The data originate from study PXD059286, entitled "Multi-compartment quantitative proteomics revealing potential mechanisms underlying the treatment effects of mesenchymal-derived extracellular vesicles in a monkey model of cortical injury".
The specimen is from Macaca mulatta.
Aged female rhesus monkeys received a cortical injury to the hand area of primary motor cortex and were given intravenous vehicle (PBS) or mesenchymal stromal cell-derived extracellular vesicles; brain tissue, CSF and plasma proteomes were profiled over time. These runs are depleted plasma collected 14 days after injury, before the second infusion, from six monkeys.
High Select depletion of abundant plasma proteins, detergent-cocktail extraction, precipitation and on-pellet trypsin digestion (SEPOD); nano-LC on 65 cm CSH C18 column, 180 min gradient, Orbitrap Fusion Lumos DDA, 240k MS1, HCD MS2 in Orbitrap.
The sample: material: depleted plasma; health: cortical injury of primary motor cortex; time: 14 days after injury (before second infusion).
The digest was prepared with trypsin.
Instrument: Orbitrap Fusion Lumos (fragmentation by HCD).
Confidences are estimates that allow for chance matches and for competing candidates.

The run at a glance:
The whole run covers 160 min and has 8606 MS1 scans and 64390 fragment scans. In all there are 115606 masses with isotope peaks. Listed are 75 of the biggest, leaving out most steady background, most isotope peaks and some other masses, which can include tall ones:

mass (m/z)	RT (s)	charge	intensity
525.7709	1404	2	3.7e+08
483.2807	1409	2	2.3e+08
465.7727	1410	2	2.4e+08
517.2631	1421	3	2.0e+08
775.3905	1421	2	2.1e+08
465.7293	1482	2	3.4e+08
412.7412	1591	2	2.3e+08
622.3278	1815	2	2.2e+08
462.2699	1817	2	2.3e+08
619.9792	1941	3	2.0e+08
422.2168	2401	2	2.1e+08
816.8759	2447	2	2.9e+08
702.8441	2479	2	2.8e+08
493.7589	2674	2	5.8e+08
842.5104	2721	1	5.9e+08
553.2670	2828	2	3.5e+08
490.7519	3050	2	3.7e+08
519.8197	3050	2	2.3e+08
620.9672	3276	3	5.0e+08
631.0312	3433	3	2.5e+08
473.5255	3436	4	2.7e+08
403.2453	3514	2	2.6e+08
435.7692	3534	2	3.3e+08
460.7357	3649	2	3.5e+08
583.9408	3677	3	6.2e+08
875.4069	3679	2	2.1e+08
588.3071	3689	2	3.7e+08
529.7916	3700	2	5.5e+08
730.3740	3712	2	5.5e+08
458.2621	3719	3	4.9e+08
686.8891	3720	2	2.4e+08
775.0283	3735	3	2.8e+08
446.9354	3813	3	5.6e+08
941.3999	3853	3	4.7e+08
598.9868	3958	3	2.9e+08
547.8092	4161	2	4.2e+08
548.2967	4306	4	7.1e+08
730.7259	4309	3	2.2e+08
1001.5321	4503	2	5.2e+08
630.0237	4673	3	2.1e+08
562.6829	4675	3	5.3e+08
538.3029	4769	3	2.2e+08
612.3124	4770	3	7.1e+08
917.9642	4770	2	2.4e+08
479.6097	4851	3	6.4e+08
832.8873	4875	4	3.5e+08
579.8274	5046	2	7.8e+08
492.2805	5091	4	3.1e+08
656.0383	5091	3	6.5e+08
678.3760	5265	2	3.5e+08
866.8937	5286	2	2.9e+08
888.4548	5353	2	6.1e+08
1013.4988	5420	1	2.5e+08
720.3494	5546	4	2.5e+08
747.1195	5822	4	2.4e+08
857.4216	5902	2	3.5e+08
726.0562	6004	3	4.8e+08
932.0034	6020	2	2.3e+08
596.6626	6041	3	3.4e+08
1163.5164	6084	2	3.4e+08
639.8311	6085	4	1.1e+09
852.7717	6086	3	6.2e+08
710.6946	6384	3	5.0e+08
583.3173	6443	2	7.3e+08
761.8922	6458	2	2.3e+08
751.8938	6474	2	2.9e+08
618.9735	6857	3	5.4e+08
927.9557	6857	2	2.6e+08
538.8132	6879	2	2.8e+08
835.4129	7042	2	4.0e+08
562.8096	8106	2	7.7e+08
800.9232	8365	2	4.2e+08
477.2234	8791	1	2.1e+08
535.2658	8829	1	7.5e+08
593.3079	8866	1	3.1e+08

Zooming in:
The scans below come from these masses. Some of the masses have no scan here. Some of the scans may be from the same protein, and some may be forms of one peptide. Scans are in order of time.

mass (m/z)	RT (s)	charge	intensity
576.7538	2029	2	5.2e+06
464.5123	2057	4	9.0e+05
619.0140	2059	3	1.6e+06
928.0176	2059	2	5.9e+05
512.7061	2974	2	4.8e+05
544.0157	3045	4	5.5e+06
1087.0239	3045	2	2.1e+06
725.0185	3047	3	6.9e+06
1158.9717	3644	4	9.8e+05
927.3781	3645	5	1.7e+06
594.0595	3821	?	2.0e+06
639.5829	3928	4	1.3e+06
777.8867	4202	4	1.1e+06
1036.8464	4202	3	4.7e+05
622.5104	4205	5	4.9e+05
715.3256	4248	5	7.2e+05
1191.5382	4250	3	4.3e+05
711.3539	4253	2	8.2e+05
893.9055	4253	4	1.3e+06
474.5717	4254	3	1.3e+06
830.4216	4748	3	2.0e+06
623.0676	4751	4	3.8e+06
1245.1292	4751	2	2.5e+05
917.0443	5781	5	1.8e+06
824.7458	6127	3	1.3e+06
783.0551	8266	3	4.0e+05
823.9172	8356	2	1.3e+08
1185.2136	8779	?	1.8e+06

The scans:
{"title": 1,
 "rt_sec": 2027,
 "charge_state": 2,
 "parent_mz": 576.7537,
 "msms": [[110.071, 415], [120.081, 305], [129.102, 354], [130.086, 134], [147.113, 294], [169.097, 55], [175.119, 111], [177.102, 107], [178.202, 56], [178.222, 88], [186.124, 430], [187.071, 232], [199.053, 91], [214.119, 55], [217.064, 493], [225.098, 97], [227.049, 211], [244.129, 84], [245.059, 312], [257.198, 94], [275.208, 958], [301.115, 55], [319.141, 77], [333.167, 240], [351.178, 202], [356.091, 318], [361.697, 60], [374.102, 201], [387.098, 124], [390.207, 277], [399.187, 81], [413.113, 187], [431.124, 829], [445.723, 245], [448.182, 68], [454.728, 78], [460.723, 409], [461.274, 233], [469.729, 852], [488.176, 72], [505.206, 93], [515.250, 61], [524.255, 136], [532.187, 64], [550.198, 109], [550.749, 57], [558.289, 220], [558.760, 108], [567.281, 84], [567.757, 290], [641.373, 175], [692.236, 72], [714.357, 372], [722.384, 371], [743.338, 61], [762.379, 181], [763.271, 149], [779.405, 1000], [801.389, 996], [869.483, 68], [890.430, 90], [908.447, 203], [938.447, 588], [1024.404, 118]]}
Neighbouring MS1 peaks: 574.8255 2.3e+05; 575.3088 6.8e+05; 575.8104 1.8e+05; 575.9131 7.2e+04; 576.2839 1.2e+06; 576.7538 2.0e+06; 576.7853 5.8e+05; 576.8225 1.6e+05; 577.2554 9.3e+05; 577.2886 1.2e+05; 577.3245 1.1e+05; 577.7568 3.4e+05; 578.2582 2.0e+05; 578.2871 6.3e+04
Labelled peaks:
147.113  y1 +K
275.208  y2 +K
461.274  y4 +AD
722.384  y6 +FN
361.697  y6++
779.405  y7 +G
390.207  y7++
908.447  y8 +E
454.728  y8++
245.059  b2 +C[+39.9949]T
374.102  b3 +E
431.124  b4 +G
692.236  b6 +FN
763.271  b7 +A
129.102  y1-H2O
130.086  y1-NH3
257.198  y2-H2O
558.289  y5-NH3
762.379  y7-NH3
890.430  y8-H2O
445.723  y8-H2O++
227.049  b2-H2O
356.091  b3-H2O
413.113  b4-H2O
217.064  a2
187.071  int(EG)
244.129  int(DK)
301.115  int(NAD)
319.141  int(GFN)
448.182  int(EGFN)
120.081  imm(F)
Potential peptides:
  C[+39.9949]TEGFNADKK, 75%

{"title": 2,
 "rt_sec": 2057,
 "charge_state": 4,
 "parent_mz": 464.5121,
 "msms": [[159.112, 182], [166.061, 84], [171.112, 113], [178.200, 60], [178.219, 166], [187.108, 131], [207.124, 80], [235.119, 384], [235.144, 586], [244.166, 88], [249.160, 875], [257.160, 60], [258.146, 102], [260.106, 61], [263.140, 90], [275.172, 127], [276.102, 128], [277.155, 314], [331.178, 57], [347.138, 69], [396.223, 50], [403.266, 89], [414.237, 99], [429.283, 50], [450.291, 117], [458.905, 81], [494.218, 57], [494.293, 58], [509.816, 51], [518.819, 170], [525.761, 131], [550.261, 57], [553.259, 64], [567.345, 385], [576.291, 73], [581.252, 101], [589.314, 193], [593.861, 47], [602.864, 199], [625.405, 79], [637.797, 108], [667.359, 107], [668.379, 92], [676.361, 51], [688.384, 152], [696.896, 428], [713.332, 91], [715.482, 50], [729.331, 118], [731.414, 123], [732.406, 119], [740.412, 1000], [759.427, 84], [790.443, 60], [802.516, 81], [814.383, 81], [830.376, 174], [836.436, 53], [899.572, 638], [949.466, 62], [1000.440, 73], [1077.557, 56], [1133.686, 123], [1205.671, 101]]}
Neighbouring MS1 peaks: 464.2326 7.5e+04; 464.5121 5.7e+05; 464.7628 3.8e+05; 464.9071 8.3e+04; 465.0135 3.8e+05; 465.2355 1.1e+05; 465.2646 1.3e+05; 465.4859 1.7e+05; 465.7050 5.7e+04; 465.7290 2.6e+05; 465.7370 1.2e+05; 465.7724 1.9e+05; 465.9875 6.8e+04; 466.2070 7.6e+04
Labelled peaks:
275.172  y2 +QK
403.266  y3 +K
715.482  y6 +LAK
802.516  y7 +S
899.572  y8 +P
450.291  y8++
518.819  y9++ +H
1133.686  y10 +P
567.345  y10++
602.864  y11++ +A
668.379  y12++ +M
696.896  y13++ +G
740.412  y14++ +S
277.155  b2 +IY
257.160  y2-H2O
258.146  y2-NH3
509.816  y9-H2O++
593.861  y11-H2O++
688.384  y13-NH3++
731.414  y14-H2O++
249.160  a2
159.112  int(VS-CO)
187.108  int(VS)
207.124  int(PH-CO)
235.119  int(PH)
235.144  int(YV-CO)
260.106  int(GMA)
263.140  int(YV)
276.102  int(SGM)
347.138  int(SGMA)
625.405  int(PSLAKK)
Potential peptides:
  IYVSGMAPHPSLAKKQK, 99%

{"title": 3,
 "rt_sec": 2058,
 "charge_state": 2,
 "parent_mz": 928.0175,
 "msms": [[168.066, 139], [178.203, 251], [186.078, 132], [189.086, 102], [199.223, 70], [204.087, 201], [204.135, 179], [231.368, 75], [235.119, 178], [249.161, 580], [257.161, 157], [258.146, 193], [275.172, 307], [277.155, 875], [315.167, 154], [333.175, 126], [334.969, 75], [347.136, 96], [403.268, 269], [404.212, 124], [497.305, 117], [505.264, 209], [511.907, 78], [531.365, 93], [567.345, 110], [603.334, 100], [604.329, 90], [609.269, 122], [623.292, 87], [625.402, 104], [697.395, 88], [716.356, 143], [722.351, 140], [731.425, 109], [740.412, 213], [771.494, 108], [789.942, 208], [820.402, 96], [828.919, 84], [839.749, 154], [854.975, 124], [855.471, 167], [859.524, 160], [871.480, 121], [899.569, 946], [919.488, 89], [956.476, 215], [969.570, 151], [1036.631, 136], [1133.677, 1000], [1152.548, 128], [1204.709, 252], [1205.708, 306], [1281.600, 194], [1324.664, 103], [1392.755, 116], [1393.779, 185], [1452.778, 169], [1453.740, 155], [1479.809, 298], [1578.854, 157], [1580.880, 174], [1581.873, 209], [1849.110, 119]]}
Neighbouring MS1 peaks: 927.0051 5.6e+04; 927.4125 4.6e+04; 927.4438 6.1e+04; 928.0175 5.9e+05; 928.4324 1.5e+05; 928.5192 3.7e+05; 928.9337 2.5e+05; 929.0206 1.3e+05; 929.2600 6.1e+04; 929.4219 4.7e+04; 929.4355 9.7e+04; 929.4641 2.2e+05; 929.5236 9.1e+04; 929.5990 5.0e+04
The same neutral mass as scan 2, at another charge and at about the same time. Shared peaks include scan 2's b2, y2, y3, y8, y10, y10++ and y14++.
Labelled peaks:
275.172  y2 +QK
403.268  y3 +K
531.365  y4 +K
899.569  y8
1036.631  y9 +H
1133.677  y10 +P
567.345  y10++
1204.709  y11 +A
1392.755  y13 +GM
1479.809  y14 +S
740.412  y14++
1578.854  y15 +V
789.942  y15++
871.480  y16++ +Y
277.155  b2 +IY
722.351  b7
956.476  b9 +PH
1324.664  b13
1452.778  b14 +K
1580.880  b15 +K
854.975  b16++ +Q
257.161  y2-H2O
258.146  y2-NH3
249.161  a2
919.488  precursor-NH3++
235.119  int(PH)
347.136  int(SGMA)
625.402  int(PSLAKK)
855.471  b16++ M+1
1205.708  y11 M+1
1581.873  b15 M+1
Potential peptides:
  IYVSGMAPHPSLAKKQK, 99%

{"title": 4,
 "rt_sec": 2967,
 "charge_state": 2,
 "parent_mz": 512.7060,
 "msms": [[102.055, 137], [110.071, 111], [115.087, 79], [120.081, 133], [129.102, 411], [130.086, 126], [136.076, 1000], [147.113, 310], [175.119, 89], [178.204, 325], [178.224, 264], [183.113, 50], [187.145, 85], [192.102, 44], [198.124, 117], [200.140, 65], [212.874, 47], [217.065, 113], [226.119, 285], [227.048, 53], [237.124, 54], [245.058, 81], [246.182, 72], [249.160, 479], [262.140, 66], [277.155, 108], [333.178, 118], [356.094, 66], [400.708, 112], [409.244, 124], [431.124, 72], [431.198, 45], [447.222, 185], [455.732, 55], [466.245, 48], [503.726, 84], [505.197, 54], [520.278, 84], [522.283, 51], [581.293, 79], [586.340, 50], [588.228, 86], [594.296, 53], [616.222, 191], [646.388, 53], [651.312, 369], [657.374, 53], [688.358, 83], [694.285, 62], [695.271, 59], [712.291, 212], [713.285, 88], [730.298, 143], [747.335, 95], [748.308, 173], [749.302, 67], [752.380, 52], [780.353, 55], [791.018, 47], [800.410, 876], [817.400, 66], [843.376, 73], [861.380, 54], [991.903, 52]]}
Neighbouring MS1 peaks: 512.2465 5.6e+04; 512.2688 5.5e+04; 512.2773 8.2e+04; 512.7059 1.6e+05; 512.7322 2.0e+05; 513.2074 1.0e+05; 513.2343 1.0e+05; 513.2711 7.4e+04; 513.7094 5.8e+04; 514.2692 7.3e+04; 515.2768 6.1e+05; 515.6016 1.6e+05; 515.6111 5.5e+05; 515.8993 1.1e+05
Labelled peaks:
147.113  y1 +K
262.140  y2 +D
333.178  y3 +A
447.222  y4 +N
594.296  y5 +F
651.312  y6 +G
780.353  y7 +E
245.058  b2 +C[+39.9949]T
431.124  b4 +EG
129.102  y1-H2O
130.086  y1-NH3
227.048  b2-H2O
356.094  b3-H2O
217.065  a2
102.055  imm(E)
120.081  imm(F)
Potential peptides:
  C[+39.9949]TEGFNADK, 75%

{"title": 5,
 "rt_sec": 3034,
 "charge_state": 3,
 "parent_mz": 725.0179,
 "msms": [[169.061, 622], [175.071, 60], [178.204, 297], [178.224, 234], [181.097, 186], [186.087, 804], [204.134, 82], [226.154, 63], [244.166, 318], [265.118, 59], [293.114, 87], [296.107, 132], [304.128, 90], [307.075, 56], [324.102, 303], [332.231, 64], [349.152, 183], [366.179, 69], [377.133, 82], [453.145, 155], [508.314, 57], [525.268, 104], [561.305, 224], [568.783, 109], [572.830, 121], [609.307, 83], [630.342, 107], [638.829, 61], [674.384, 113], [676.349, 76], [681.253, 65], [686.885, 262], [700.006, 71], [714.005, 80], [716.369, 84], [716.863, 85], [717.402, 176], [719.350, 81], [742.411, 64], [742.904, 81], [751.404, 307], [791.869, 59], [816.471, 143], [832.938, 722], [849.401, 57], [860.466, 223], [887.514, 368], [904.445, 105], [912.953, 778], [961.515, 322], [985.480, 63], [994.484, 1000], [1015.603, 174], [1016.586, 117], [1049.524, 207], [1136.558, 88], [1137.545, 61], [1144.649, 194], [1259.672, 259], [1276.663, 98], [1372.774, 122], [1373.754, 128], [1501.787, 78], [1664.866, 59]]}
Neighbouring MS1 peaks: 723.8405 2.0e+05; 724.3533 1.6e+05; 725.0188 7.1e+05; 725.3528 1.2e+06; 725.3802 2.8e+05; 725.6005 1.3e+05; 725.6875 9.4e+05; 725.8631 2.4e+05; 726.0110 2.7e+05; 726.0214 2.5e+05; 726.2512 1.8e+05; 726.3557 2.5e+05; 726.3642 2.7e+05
Labelled peaks:
244.166  y2 +PK
561.305  y5 +PGY
717.402  y6 +R
816.471  y7 +V
887.514  y8 +A
1015.603  y9 +K
1144.649  y10 +E
572.830  y10++
1259.672  y11 +D
630.342  y11++
1372.774  y12 +L
686.885  y12++
751.404  y13++ +E
1664.866  y14 +Y
832.938  y14++
912.953  y15++ +C[+57.0215]
994.484  y16++ +Y
186.087  b2 +GQ
349.152  b3 +Y
226.154  y2-H2O
904.445  y15-NH3++
985.480  y16-H2O++
169.061  b2-NH3
719.350  precursor-NH3+++
265.118  int(YE-CO)
293.114  int(YE)
296.107  int(YC[+57.0215]-CO)
324.102  int(YC[+57.0215])
453.145  int(C[+57.0215]YE)
Potential peptides:
  GQYC[+57.0215]YELDEKAVRPGYPK, 99%

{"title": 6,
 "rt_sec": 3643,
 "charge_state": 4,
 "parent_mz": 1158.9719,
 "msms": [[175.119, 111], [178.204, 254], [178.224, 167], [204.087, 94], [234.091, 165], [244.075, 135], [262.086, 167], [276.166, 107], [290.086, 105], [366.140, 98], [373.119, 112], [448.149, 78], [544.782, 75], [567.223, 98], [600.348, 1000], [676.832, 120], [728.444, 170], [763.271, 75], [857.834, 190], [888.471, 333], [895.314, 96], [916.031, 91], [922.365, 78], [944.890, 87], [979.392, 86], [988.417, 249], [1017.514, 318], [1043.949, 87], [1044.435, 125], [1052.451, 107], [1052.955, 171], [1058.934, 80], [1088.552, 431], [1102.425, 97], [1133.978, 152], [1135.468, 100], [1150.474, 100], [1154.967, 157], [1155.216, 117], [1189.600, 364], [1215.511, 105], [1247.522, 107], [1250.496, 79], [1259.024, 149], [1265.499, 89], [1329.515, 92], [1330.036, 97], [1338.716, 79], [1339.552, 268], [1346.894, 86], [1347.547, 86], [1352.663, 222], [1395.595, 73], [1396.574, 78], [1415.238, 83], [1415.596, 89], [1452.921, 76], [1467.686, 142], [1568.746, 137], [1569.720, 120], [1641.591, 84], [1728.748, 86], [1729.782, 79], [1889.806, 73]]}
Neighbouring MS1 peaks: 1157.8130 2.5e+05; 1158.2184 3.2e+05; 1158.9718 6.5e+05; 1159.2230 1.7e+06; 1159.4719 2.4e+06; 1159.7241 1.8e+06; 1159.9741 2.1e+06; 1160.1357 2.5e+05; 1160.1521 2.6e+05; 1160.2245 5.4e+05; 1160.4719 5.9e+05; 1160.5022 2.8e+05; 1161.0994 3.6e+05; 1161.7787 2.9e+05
Labelled peaks:
175.119  y1 +R
276.166  y2 +T
600.348  y5 +PQV
728.444  y6 +K
888.471  y7 +C[+57.0215]
1017.514  y8 +E
1088.552  y9 +A
544.782  y9++
1189.600  y10 +T
1352.663  y11 +Y
676.832  y11++
1467.686  y12 +D
1568.746  y13 +T
1728.748  y14 +C[+57.0215]
944.890  y15++ +C[+57.0215]
988.417  y16++ +S
1052.451  y17++ +Q
1133.978  y18++ +Y
1215.511  y19++ +Y
1259.024  y20++ +S
1395.595  y22++ +LC[+57.0215]
1346.894  y32+++
262.086  b2 +C[+57.0215]T
448.149  b4 +EG
895.314  b8
857.834  b14++
922.365  b15++ +E
1102.425  b18++ +LC[+57.0215]S
1265.499  b20++ +YY
1329.515  b21++ +Q
1043.949  y17-NH3++
1250.496  y20-NH3++
1330.036  y21-H2O++
244.075  b2-H2O
373.119  b3-H2O
763.271  b7-NH3
234.091  a2
1052.955  y17++ M+1
Potential peptides:
  C[+57.0215]TEGFNADKKC[+57.0215]QC[+57.0215]DELC[+57.0215]SYYQSC[+57.0215]C[+57.0215]TDYTAEC[+57.0215]KPQVTR, 99%

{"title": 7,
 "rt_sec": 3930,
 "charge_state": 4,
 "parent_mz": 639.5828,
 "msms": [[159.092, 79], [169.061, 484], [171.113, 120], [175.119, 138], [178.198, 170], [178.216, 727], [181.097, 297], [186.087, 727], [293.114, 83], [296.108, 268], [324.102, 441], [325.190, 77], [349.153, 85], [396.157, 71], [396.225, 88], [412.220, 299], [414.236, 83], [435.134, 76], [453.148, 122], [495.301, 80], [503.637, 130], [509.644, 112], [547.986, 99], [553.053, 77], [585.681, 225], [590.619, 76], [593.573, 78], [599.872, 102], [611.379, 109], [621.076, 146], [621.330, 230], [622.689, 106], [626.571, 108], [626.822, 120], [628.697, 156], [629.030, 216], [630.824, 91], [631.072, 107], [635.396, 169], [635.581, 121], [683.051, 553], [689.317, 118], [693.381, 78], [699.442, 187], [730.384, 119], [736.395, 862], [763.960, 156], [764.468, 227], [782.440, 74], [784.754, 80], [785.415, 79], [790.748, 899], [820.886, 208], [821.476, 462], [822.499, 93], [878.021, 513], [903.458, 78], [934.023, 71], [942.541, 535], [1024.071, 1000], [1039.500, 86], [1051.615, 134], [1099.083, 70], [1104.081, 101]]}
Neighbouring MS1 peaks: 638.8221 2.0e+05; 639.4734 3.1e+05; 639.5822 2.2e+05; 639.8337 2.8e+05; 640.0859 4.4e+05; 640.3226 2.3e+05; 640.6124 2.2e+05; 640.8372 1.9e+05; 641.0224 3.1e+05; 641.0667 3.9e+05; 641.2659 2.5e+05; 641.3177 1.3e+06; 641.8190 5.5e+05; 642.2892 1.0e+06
Relative to scan 5, this peptide measures about 382.27 Da heavier. Recurring here: scan 5's b2 and b3. Shifted by that mass, divided by the ion's charge: scan 5's y10++ to 763.960 (y13++ here), y11++ to 821.476 (y14++ here), y12++ to 878.021 (y15++ here), y13++ to 942.541 (y16++ here), y14++ to 1024.071 (y17++ here).
Labelled peaks:
175.119  y1 +R
599.872  y10++
635.396  y11++ +A
699.442  y12++ +K
763.960  y13++ +E
509.644  y13+++
821.476  y14++ +D
547.986  y14+++
878.021  y15++ +L
585.681  y15+++
942.541  y16++ +E
628.697  y16+++
1024.071  y17++ +Y
683.051  y17+++
1104.081  y18++ +C[+57.0215]
736.395  y18+++
790.748  y19+++ +Y
186.087  b2 +GQ
349.153  b3 +Y
934.023  y16-NH3++
169.061  b2-NH3
171.113  int(AV)
293.114  int(YE)
296.108  int(YC[+57.0215]-CO)
324.102  int(YC[+57.0215])
435.134  int(C[+57.0215]YE-H2O)
453.148  int(C[+57.0215]YE)
629.030  y16+++ M+1
764.468  y13++ M+1
Potential peptides:
  GQYC[+57.0215]YELDEKAVRPGYPKLIR, 99%

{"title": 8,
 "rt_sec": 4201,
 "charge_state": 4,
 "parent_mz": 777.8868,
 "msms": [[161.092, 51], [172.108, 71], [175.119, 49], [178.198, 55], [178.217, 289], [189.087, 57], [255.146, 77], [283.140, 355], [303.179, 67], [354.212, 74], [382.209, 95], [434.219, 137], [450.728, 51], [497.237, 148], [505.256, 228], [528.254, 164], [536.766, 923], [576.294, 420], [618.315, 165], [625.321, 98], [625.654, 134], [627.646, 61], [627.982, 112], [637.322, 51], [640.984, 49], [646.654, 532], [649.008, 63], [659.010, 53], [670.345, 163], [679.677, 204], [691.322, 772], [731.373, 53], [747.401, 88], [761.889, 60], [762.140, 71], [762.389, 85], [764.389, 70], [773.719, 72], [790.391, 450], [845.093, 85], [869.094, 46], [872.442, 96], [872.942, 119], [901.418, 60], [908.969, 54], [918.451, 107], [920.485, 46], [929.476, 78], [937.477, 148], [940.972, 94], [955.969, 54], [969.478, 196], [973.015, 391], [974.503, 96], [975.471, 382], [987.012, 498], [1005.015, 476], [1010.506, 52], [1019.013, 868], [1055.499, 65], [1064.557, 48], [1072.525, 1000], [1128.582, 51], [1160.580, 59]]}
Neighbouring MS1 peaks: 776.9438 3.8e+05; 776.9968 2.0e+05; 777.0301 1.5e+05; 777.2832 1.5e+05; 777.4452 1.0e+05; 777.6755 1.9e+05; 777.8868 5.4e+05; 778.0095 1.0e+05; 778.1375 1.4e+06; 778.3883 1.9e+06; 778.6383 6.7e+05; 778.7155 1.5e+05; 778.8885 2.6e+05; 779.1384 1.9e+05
Labelled peaks:
175.119  y1 +R
303.179  y3 +AG
434.219  y4 +M
505.256  y5 +A
576.294  y6 +A
691.322  y7 +D
790.391  y8 +V
918.451  y9 +Q
975.471  y10 +G
1072.525  y11 +P
536.766  y11++
189.087  b2 +TS
872.442  b15++
940.972  b16++ +H
627.646  b16+++
969.478  b17++ +G
646.654  b17+++
1019.013  b18++ +V
679.677  b18+++
773.719  b21+++ +PGQ
845.093  b23+++ +VD
901.418  y9-NH3
450.728  y9-H2O++
1055.499  y11-NH3
528.254  y11-NH3++
1010.506  b18-NH3++
161.092  a2
761.889  precursor-CH4SO++++
283.140  int(PGQ)
382.209  int(VPGQ)
497.237  int(PGQVD)
627.982  b16+++ M+1
762.140  precursor-CH4SO++++ M+1
762.389  precursor-CH4SO++++ M+2
872.942  b15++ M+1
Potential peptides:
  TSAGM[+15.9949]RQPQLISRDWHGVPGQVDAAMAGR, 98%

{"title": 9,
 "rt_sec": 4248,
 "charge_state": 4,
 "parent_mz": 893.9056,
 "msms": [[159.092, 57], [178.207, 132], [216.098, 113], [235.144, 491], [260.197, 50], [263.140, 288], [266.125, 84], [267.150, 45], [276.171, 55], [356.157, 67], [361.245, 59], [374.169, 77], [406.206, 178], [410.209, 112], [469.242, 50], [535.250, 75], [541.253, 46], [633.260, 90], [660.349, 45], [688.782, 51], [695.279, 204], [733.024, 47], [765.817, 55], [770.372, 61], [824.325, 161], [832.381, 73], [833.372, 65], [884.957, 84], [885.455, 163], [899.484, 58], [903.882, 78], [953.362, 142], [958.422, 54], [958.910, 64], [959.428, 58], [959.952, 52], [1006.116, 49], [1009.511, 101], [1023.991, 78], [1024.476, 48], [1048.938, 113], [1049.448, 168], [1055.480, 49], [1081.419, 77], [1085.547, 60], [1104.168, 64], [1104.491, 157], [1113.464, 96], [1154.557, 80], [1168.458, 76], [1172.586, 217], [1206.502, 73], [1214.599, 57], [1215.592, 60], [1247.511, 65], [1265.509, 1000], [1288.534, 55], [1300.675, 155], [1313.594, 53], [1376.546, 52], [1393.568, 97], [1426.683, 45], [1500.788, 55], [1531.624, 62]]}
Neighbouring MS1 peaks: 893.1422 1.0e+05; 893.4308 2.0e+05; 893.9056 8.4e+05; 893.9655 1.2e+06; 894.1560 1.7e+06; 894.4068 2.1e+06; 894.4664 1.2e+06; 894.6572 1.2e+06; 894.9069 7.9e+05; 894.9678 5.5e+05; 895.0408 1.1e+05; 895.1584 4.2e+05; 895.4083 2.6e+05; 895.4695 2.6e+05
Labelled peaks:
406.206  y4
535.250  y5 +E
695.279  y6 +C[+57.0215]
824.325  y7 +E
953.362  y8 +E
1081.419  y9 +Q
1168.458  y10 +S
1265.509  y11 +P
633.260  y11++
1393.568  y12 +Q
765.817  y13++ +H
1048.938  y17++
1113.464  y18++ +E
1206.502  y19++ +W
1006.116  y24+++
1104.168  y26+++ +FF
263.140  b2 +VY
410.209  b3 +F
1154.557  b17++
1104.491  b26+++
1376.546  y12-NH3
235.144  a2
216.098  int(SQ)
266.125  int(QH)
276.171  int(FK)
541.253  int(QFQH)
159.092  imm(W)
1049.448  y17++ M+1
Potential peptides:
  VYFFKGKQYWEYQFQHQPSQEEC[+57.0215]EGSSR, 99%

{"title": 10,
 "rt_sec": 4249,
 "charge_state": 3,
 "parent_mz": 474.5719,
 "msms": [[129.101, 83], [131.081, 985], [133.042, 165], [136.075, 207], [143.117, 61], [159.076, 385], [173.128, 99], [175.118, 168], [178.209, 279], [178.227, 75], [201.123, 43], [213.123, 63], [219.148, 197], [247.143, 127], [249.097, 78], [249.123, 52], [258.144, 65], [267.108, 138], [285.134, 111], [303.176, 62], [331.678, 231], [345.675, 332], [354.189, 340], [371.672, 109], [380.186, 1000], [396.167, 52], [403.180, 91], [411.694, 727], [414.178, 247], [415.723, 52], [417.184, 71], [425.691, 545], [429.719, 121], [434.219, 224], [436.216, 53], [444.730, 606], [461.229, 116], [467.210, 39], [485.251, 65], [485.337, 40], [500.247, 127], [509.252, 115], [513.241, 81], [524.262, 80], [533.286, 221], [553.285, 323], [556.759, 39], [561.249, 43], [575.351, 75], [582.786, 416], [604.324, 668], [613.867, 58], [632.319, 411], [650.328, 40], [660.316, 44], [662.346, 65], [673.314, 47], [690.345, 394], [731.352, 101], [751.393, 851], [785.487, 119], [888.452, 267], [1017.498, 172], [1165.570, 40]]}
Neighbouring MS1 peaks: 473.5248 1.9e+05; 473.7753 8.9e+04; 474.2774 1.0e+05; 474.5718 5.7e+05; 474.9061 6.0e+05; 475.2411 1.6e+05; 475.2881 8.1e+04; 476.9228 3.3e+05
Labelled peaks:
175.118  y1 +R
303.176  y2 +Q
434.219  y3 +M
533.286  y4 +V
604.324  y5 +A
751.393  y6 +F
888.452  y7 +H
444.730  y7++
1017.498  y8 +E
509.252  y8++
582.786  y9++ +F
632.319  y10++ +V
159.076  b2 +SA
258.144  b3 +V
500.247  y8-H2O++
131.081  a2
219.148  int(VF-CO)
247.143  int(VF)
249.097  int(EH-H2O)
267.108  int(EH)
285.134  int(HF)
396.167  int(FEH-H2O)
414.178  int(FEH)
561.249  int(FEHF)
Potential peptides:
  SAVFEHFAVMQR, 99%

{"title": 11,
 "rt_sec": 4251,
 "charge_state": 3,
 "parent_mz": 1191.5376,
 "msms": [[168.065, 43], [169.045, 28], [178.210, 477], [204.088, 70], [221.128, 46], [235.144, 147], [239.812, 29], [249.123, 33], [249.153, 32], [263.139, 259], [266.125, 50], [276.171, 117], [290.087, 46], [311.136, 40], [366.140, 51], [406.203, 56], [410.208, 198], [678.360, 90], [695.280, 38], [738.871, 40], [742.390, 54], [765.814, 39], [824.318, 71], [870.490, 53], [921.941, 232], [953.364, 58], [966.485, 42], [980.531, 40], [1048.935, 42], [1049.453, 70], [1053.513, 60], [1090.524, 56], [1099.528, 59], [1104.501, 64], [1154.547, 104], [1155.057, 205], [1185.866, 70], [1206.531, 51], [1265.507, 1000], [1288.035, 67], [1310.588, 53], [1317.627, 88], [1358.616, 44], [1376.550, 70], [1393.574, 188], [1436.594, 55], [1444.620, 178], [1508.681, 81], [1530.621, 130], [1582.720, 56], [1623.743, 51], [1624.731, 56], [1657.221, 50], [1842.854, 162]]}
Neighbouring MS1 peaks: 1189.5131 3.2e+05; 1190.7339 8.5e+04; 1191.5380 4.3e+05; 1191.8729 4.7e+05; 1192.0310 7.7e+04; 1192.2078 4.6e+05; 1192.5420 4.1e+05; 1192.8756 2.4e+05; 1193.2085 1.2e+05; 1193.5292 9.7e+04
Same neutral mass as scan 9, in a different charge state and at about the same time. Shared peaks include that scan's y4, y6, y7, y8, y11, y12, y13++ and y17++.
Labelled peaks:
406.203  y4
695.280  y6 +C[+57.0215]E
824.318  y7 +E
953.364  y8 +E
1265.507  y11 +PSQ
1393.574  y12 +Q
1530.621  y13 +H
765.814  y13++
1048.935  y17++
1288.035  y20++ +YWE
1444.620  y23++ +GKQ
1508.681  y24++ +K
263.139  b2 +VY
410.208  b3 +F
742.390  b6 +FKG
870.490  b7 +K
738.871  b11++
1090.524  b16++
1154.547  b17++ +Q
1376.550  y12-NH3
980.531  b8-H2O
235.144  a2
1185.866  precursor-NH3+++
266.125  int(QH)
276.171  int(FK)
1155.057  b17++ M+1
Potential peptides:
  VYFFKGKQYWEYQFQHQPSQEEC[+57.0215]EGSSR, 99%

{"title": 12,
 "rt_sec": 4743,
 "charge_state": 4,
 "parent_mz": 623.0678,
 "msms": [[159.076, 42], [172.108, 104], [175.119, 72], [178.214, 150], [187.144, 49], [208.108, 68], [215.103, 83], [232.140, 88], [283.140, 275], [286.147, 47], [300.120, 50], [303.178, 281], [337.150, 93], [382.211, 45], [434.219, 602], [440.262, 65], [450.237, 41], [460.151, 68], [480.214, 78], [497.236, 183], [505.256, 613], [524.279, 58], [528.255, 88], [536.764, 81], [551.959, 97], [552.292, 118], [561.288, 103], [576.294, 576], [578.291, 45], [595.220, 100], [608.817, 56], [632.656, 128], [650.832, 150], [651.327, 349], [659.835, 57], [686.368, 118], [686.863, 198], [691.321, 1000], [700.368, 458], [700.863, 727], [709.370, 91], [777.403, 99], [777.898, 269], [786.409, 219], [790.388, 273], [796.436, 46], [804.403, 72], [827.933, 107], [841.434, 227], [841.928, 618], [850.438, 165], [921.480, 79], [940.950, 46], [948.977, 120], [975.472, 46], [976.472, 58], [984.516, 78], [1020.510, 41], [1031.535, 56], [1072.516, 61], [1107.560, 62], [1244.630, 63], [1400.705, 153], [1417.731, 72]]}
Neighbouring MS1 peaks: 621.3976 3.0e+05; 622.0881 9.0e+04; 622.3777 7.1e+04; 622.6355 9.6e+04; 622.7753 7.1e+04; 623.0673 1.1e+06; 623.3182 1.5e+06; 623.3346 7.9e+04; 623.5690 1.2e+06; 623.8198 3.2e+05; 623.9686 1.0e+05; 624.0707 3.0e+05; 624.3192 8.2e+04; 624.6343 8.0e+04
Relative to scan 8, the neutral mass is about 619.28 Da lighter. Recurring here: scan 8's y4, y5, y6, y7, y8, y10, y11 and y11++. Shifted by that mass, divided by the ion's charge: scan 8's b17++ to 659.835 (b11++ here), b18++ to 709.370 (b12++ here).
Labelled peaks:
175.119  y1 +R
232.140  y2 +G
303.178  y3 +A
434.219  y4 +M
505.256  y5 +A
576.294  y6 +A
691.321  y7 +D
790.388  y8 +V
975.472  y10 +GQ
1072.516  y11 +P
536.764  y11++
659.835  b11++
1417.731  b12 +V
709.370  b12++
786.409  b14++ +PG
850.438  b15++ +Q
528.255  y11-NH3++
208.108  b2-H2O
337.150  b3-NH3
450.237  b4-NH3
921.480  b8-NH3
1107.560  b9-NH3
1244.630  b10-NH3
650.832  b11-H2O++
651.327  b11-NH3++
1400.705  b12-NH3
700.368  b12-H2O++
700.863  b12-NH3++
777.403  b14-H2O++
777.898  b14-NH3++
841.434  b15-H2O++
841.928  b15-NH3++
948.977  b17-NH3++
215.103  int(VD)
283.140  int(PGQ)
382.211  int(VPGQ)
497.236  int(PGQVD)
Potential peptides:
  QPQLISRDWHGVPGQVDAAMAGR, 99%

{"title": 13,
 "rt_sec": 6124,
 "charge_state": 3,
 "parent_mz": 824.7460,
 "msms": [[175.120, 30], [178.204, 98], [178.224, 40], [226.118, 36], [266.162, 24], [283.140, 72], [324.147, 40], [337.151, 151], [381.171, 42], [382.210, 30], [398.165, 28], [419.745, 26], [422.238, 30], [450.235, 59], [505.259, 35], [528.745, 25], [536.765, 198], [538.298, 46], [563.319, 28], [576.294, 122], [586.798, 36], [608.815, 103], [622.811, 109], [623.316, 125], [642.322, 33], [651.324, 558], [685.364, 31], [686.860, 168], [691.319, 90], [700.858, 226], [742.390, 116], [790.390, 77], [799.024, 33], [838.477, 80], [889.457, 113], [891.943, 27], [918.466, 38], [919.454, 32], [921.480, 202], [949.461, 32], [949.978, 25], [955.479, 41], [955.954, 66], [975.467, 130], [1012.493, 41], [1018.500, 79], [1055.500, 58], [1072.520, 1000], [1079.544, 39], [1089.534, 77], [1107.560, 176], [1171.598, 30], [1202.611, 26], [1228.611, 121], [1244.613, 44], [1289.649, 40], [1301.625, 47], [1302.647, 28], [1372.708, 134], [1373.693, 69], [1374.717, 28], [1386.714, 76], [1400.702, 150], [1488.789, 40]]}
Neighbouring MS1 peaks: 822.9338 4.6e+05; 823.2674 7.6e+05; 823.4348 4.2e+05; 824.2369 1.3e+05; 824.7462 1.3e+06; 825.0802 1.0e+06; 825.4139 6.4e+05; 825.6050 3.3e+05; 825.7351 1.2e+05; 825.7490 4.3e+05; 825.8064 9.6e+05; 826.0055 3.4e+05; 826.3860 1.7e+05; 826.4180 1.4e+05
Compared with scan 12, this peptide measures about 17.03 Da lighter. The peaks in common include that scan's y1, y5, y6, y7, y8, y10, y11 and y11++. Moved by the same mass, divided by the ion's charge: scan 12's b11++ to 651.324, b12 to 1400.702, b12++ to 700.858.
Labelled peaks:
175.120  y1 +R
505.259  y5
576.294  y6 +A
691.319  y7 +D
790.390  y8 +V
975.467  y10 +GQ
1072.520  y11 +P
536.765  y11++
1171.598  y12 +V
1228.611  y13 +G
337.151  b3 +[-17.0265]-QPQ
450.235  b4 +L
563.319  b5 +I
921.480  b8 +SRD
1107.560  b9 +W
1244.613  b10 +H
622.811  b10++
651.324  b11++ +G
1400.702  b12 +V
700.858  b12++
1055.500  y11-NH3
642.322  b11-H2O++
422.238  a4
1372.708  a12
226.118  int(PQ)
283.140  int(PGQ)
324.147  int(WH)
382.210  int(VPGQ)
623.316  b10++ M+1
Potential peptides:
  [-17.0265]-QPQLISRDWHGVPGQVDAAMAGR, 99%

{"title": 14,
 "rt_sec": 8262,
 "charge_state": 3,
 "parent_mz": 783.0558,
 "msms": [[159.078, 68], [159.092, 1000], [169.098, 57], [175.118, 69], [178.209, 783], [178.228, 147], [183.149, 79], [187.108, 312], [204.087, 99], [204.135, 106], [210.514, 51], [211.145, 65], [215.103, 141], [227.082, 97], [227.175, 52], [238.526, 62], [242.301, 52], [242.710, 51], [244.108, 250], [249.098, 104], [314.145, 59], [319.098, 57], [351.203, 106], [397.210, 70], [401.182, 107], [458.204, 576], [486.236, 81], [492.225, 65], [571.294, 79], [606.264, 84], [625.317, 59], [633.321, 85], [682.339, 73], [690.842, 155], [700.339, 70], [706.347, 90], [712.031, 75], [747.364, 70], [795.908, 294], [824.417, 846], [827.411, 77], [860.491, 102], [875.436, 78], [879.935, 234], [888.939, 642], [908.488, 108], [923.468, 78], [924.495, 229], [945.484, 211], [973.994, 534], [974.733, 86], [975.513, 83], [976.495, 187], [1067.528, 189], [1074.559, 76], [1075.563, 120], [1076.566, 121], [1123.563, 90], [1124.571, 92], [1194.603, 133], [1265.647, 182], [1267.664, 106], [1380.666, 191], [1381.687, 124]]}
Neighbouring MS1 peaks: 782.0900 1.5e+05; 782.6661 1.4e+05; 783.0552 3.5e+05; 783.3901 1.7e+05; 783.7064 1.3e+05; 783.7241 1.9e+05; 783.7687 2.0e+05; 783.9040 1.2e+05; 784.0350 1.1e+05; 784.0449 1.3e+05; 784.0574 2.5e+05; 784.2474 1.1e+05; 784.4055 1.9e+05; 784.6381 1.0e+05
Labelled peaks:
204.135  y2 +GK
492.225  y4 +C[+57.0215]Q
606.264  y5 +N
976.495  y8 +TRI
1123.563  y9 +F
1194.603  y10 +A
1265.647  y11 +A
633.321  y11++
1380.666  y12 +D
690.842  y12++
795.908  y14++ +PI
824.417  y15++ +G
888.939  y16++ +E
945.484  y17++ +I
973.994  y18++ +G
215.103  b2 +DV
401.182  b3 +W
458.204  b4 +G
571.294  b5 +I
700.339  b6 +E
879.935  y16-H2O++
187.108  a2
183.149  int(PI-CO)
211.145  int(PI)
244.108  int(WG)
397.210  int(IEGP)
486.236  int(WGIE)
159.092  imm(W)
1124.571  y9 M+1
Potential peptides:
  DVWGIEGPIDAAFTRINC[+57.0215]QGK, 99%

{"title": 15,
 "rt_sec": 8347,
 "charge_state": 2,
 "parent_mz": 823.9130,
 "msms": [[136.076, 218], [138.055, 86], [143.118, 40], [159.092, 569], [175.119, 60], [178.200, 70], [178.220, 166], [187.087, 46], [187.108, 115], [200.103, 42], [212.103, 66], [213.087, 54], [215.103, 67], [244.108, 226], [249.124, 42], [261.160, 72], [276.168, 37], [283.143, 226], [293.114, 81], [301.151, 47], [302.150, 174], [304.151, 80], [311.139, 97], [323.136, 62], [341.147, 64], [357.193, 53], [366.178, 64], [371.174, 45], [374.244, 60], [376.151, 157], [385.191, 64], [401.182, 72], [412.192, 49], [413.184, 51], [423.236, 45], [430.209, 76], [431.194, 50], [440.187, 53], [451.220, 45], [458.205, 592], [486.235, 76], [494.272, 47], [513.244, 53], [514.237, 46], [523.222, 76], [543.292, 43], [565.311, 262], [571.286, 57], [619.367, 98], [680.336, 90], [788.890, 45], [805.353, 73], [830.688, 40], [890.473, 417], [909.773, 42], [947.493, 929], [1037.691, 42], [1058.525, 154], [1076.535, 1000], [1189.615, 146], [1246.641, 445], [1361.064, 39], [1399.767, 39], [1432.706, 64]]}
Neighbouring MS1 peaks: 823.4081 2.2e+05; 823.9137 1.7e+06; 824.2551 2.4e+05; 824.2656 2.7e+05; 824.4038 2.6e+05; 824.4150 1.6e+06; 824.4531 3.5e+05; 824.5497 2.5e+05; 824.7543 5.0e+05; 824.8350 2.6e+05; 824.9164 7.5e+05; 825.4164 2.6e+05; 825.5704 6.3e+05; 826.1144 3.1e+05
Relative to scan 14, this peptide measures about 700.33 Da lighter. The peaks in common include scan 14's b2, b3, b4 and b5. Shifted by that mass: scan 14's y8 to 276.168 (y2 here), y9 to 423.236 (y3 here), y10 to 494.272 (y4 here), y11 to 565.311 (y5 here), y12 to 680.336 (y6 here).
Labelled peaks:
175.119  y1 +R
276.168  y2 +T
423.236  y3 +F
494.272  y4 +A
565.311  y5 +A
680.336  y6 +D
890.473  y8 +PI
947.493  y9 +G
1076.535  y10 +E
1189.615  y11 +I
1246.641  y12 +G
215.103  b2 +DV
401.182  b3 +W
458.205  b4 +G
571.286  b5 +I
1058.525  y10-H2O
440.187  b4-H2O
187.108  a2
430.209  a4
543.292  a5
244.108  int(WG)
249.124  int(FT)
357.193  int(WGI)
486.235  int(WGIE)
159.092  imm(W)
Potential peptides:
  DVWGIEGPIDAAFTR, 99%

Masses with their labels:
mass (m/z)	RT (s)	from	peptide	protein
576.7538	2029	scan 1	C[+39.9949]TEGFNADKK (uncertain)	Vitronectin (G7NGJ1), if the peptide is right
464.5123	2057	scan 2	IYVSGMAPHPSLAKKQK	Vitronectin (G7NGJ1)
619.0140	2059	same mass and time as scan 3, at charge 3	IYVSGMAPHPSLAKKQK	Vitronectin (G7NGJ1)
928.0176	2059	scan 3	IYVSGMAPHPSLAKKQK	Vitronectin (G7NGJ1)
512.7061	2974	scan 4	C[+39.9949]TEGFNADK (uncertain)	Vitronectin (G7NGJ1), if the peptide is right
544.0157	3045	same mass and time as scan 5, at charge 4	GQYC[+57.0215]YELDEKAVRPGYPK	Vitronectin (G7NGJ1)
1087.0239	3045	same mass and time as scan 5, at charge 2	GQYC[+57.0215]YELDEKAVRPGYPK	Vitronectin (G7NGJ1)
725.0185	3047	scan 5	GQYC[+57.0215]YELDEKAVRPGYPK	Vitronectin (G7NGJ1)
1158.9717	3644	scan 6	C[+57.0215]TEGFNADKKC[+57.0215]QC[+57.0215]DELC[+57.0215]SYYQSC[+57.0215]C[+57.0215]TDYTAEC[+57.0215]KPQVTR	Vitronectin (G7NGJ1)
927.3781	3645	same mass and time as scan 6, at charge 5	C[+57.0215]TEGFNADKKC[+57.0215]QC[+57.0215]DELC[+57.0215]SYYQSC[+57.0215]C[+57.0215]TDYTAEC[+57.0215]KPQVTR	Vitronectin (G7NGJ1)
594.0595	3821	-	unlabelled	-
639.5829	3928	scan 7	GQYC[+57.0215]YELDEKAVRPGYPKLIR	Vitronectin (G7NGJ1)
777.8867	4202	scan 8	TSAGM[+15.9949]RQPQLISRDWHGVPGQVDAAMAGR	Vitronectin (G7NGJ1)
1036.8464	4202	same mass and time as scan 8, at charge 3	TSAGM[+15.9949]RQPQLISRDWHGVPGQVDAAMAGR	Vitronectin (G7NGJ1)
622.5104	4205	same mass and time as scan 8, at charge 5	TSAGM[+15.9949]RQPQLISRDWHGVPGQVDAAMAGR	Vitronectin (G7NGJ1)
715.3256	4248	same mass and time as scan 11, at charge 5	VYFFKGKQYWEYQFQHQPSQEEC[+57.0215]EGSSR	a variant or close relative of Vitronectin (G7NGJ1)
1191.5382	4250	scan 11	VYFFKGKQYWEYQFQHQPSQEEC[+57.0215]EGSSR	a variant or close relative of Vitronectin (G7NGJ1)
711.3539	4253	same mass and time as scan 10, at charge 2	SAVFEHFAVMQR	Vitronectin (G7NGJ1)
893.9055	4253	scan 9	VYFFKGKQYWEYQFQHQPSQEEC[+57.0215]EGSSR	a variant or close relative of Vitronectin (G7NGJ1)
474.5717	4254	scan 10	SAVFEHFAVMQR	Vitronectin (G7NGJ1)
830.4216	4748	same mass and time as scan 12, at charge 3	QPQLISRDWHGVPGQVDAAMAGR	Vitronectin (G7NGJ1)
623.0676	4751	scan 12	QPQLISRDWHGVPGQVDAAMAGR	Vitronectin (G7NGJ1)
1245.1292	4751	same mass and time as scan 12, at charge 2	QPQLISRDWHGVPGQVDAAMAGR	Vitronectin (G7NGJ1)
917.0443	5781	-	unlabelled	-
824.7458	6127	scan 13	[-17.0265]-QPQLISRDWHGVPGQVDAAMAGR	Vitronectin (G7NGJ1)
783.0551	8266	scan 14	DVWGIEGPIDAAFTRINC[+57.0215]QGK	Vitronectin (G7NGJ1)
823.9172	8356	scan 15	DVWGIEGPIDAAFTR	Vitronectin (G7NGJ1)
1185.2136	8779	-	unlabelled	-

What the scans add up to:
- Scans 2, 3, 5, 6, 7, 8, 9, 10, 11, 12, 13, 14 and 15: 10 peptides of Vitronectin (EGK_08321, G7NGJ1) or of its close relatives. Scans 1 and 4 may belong here too.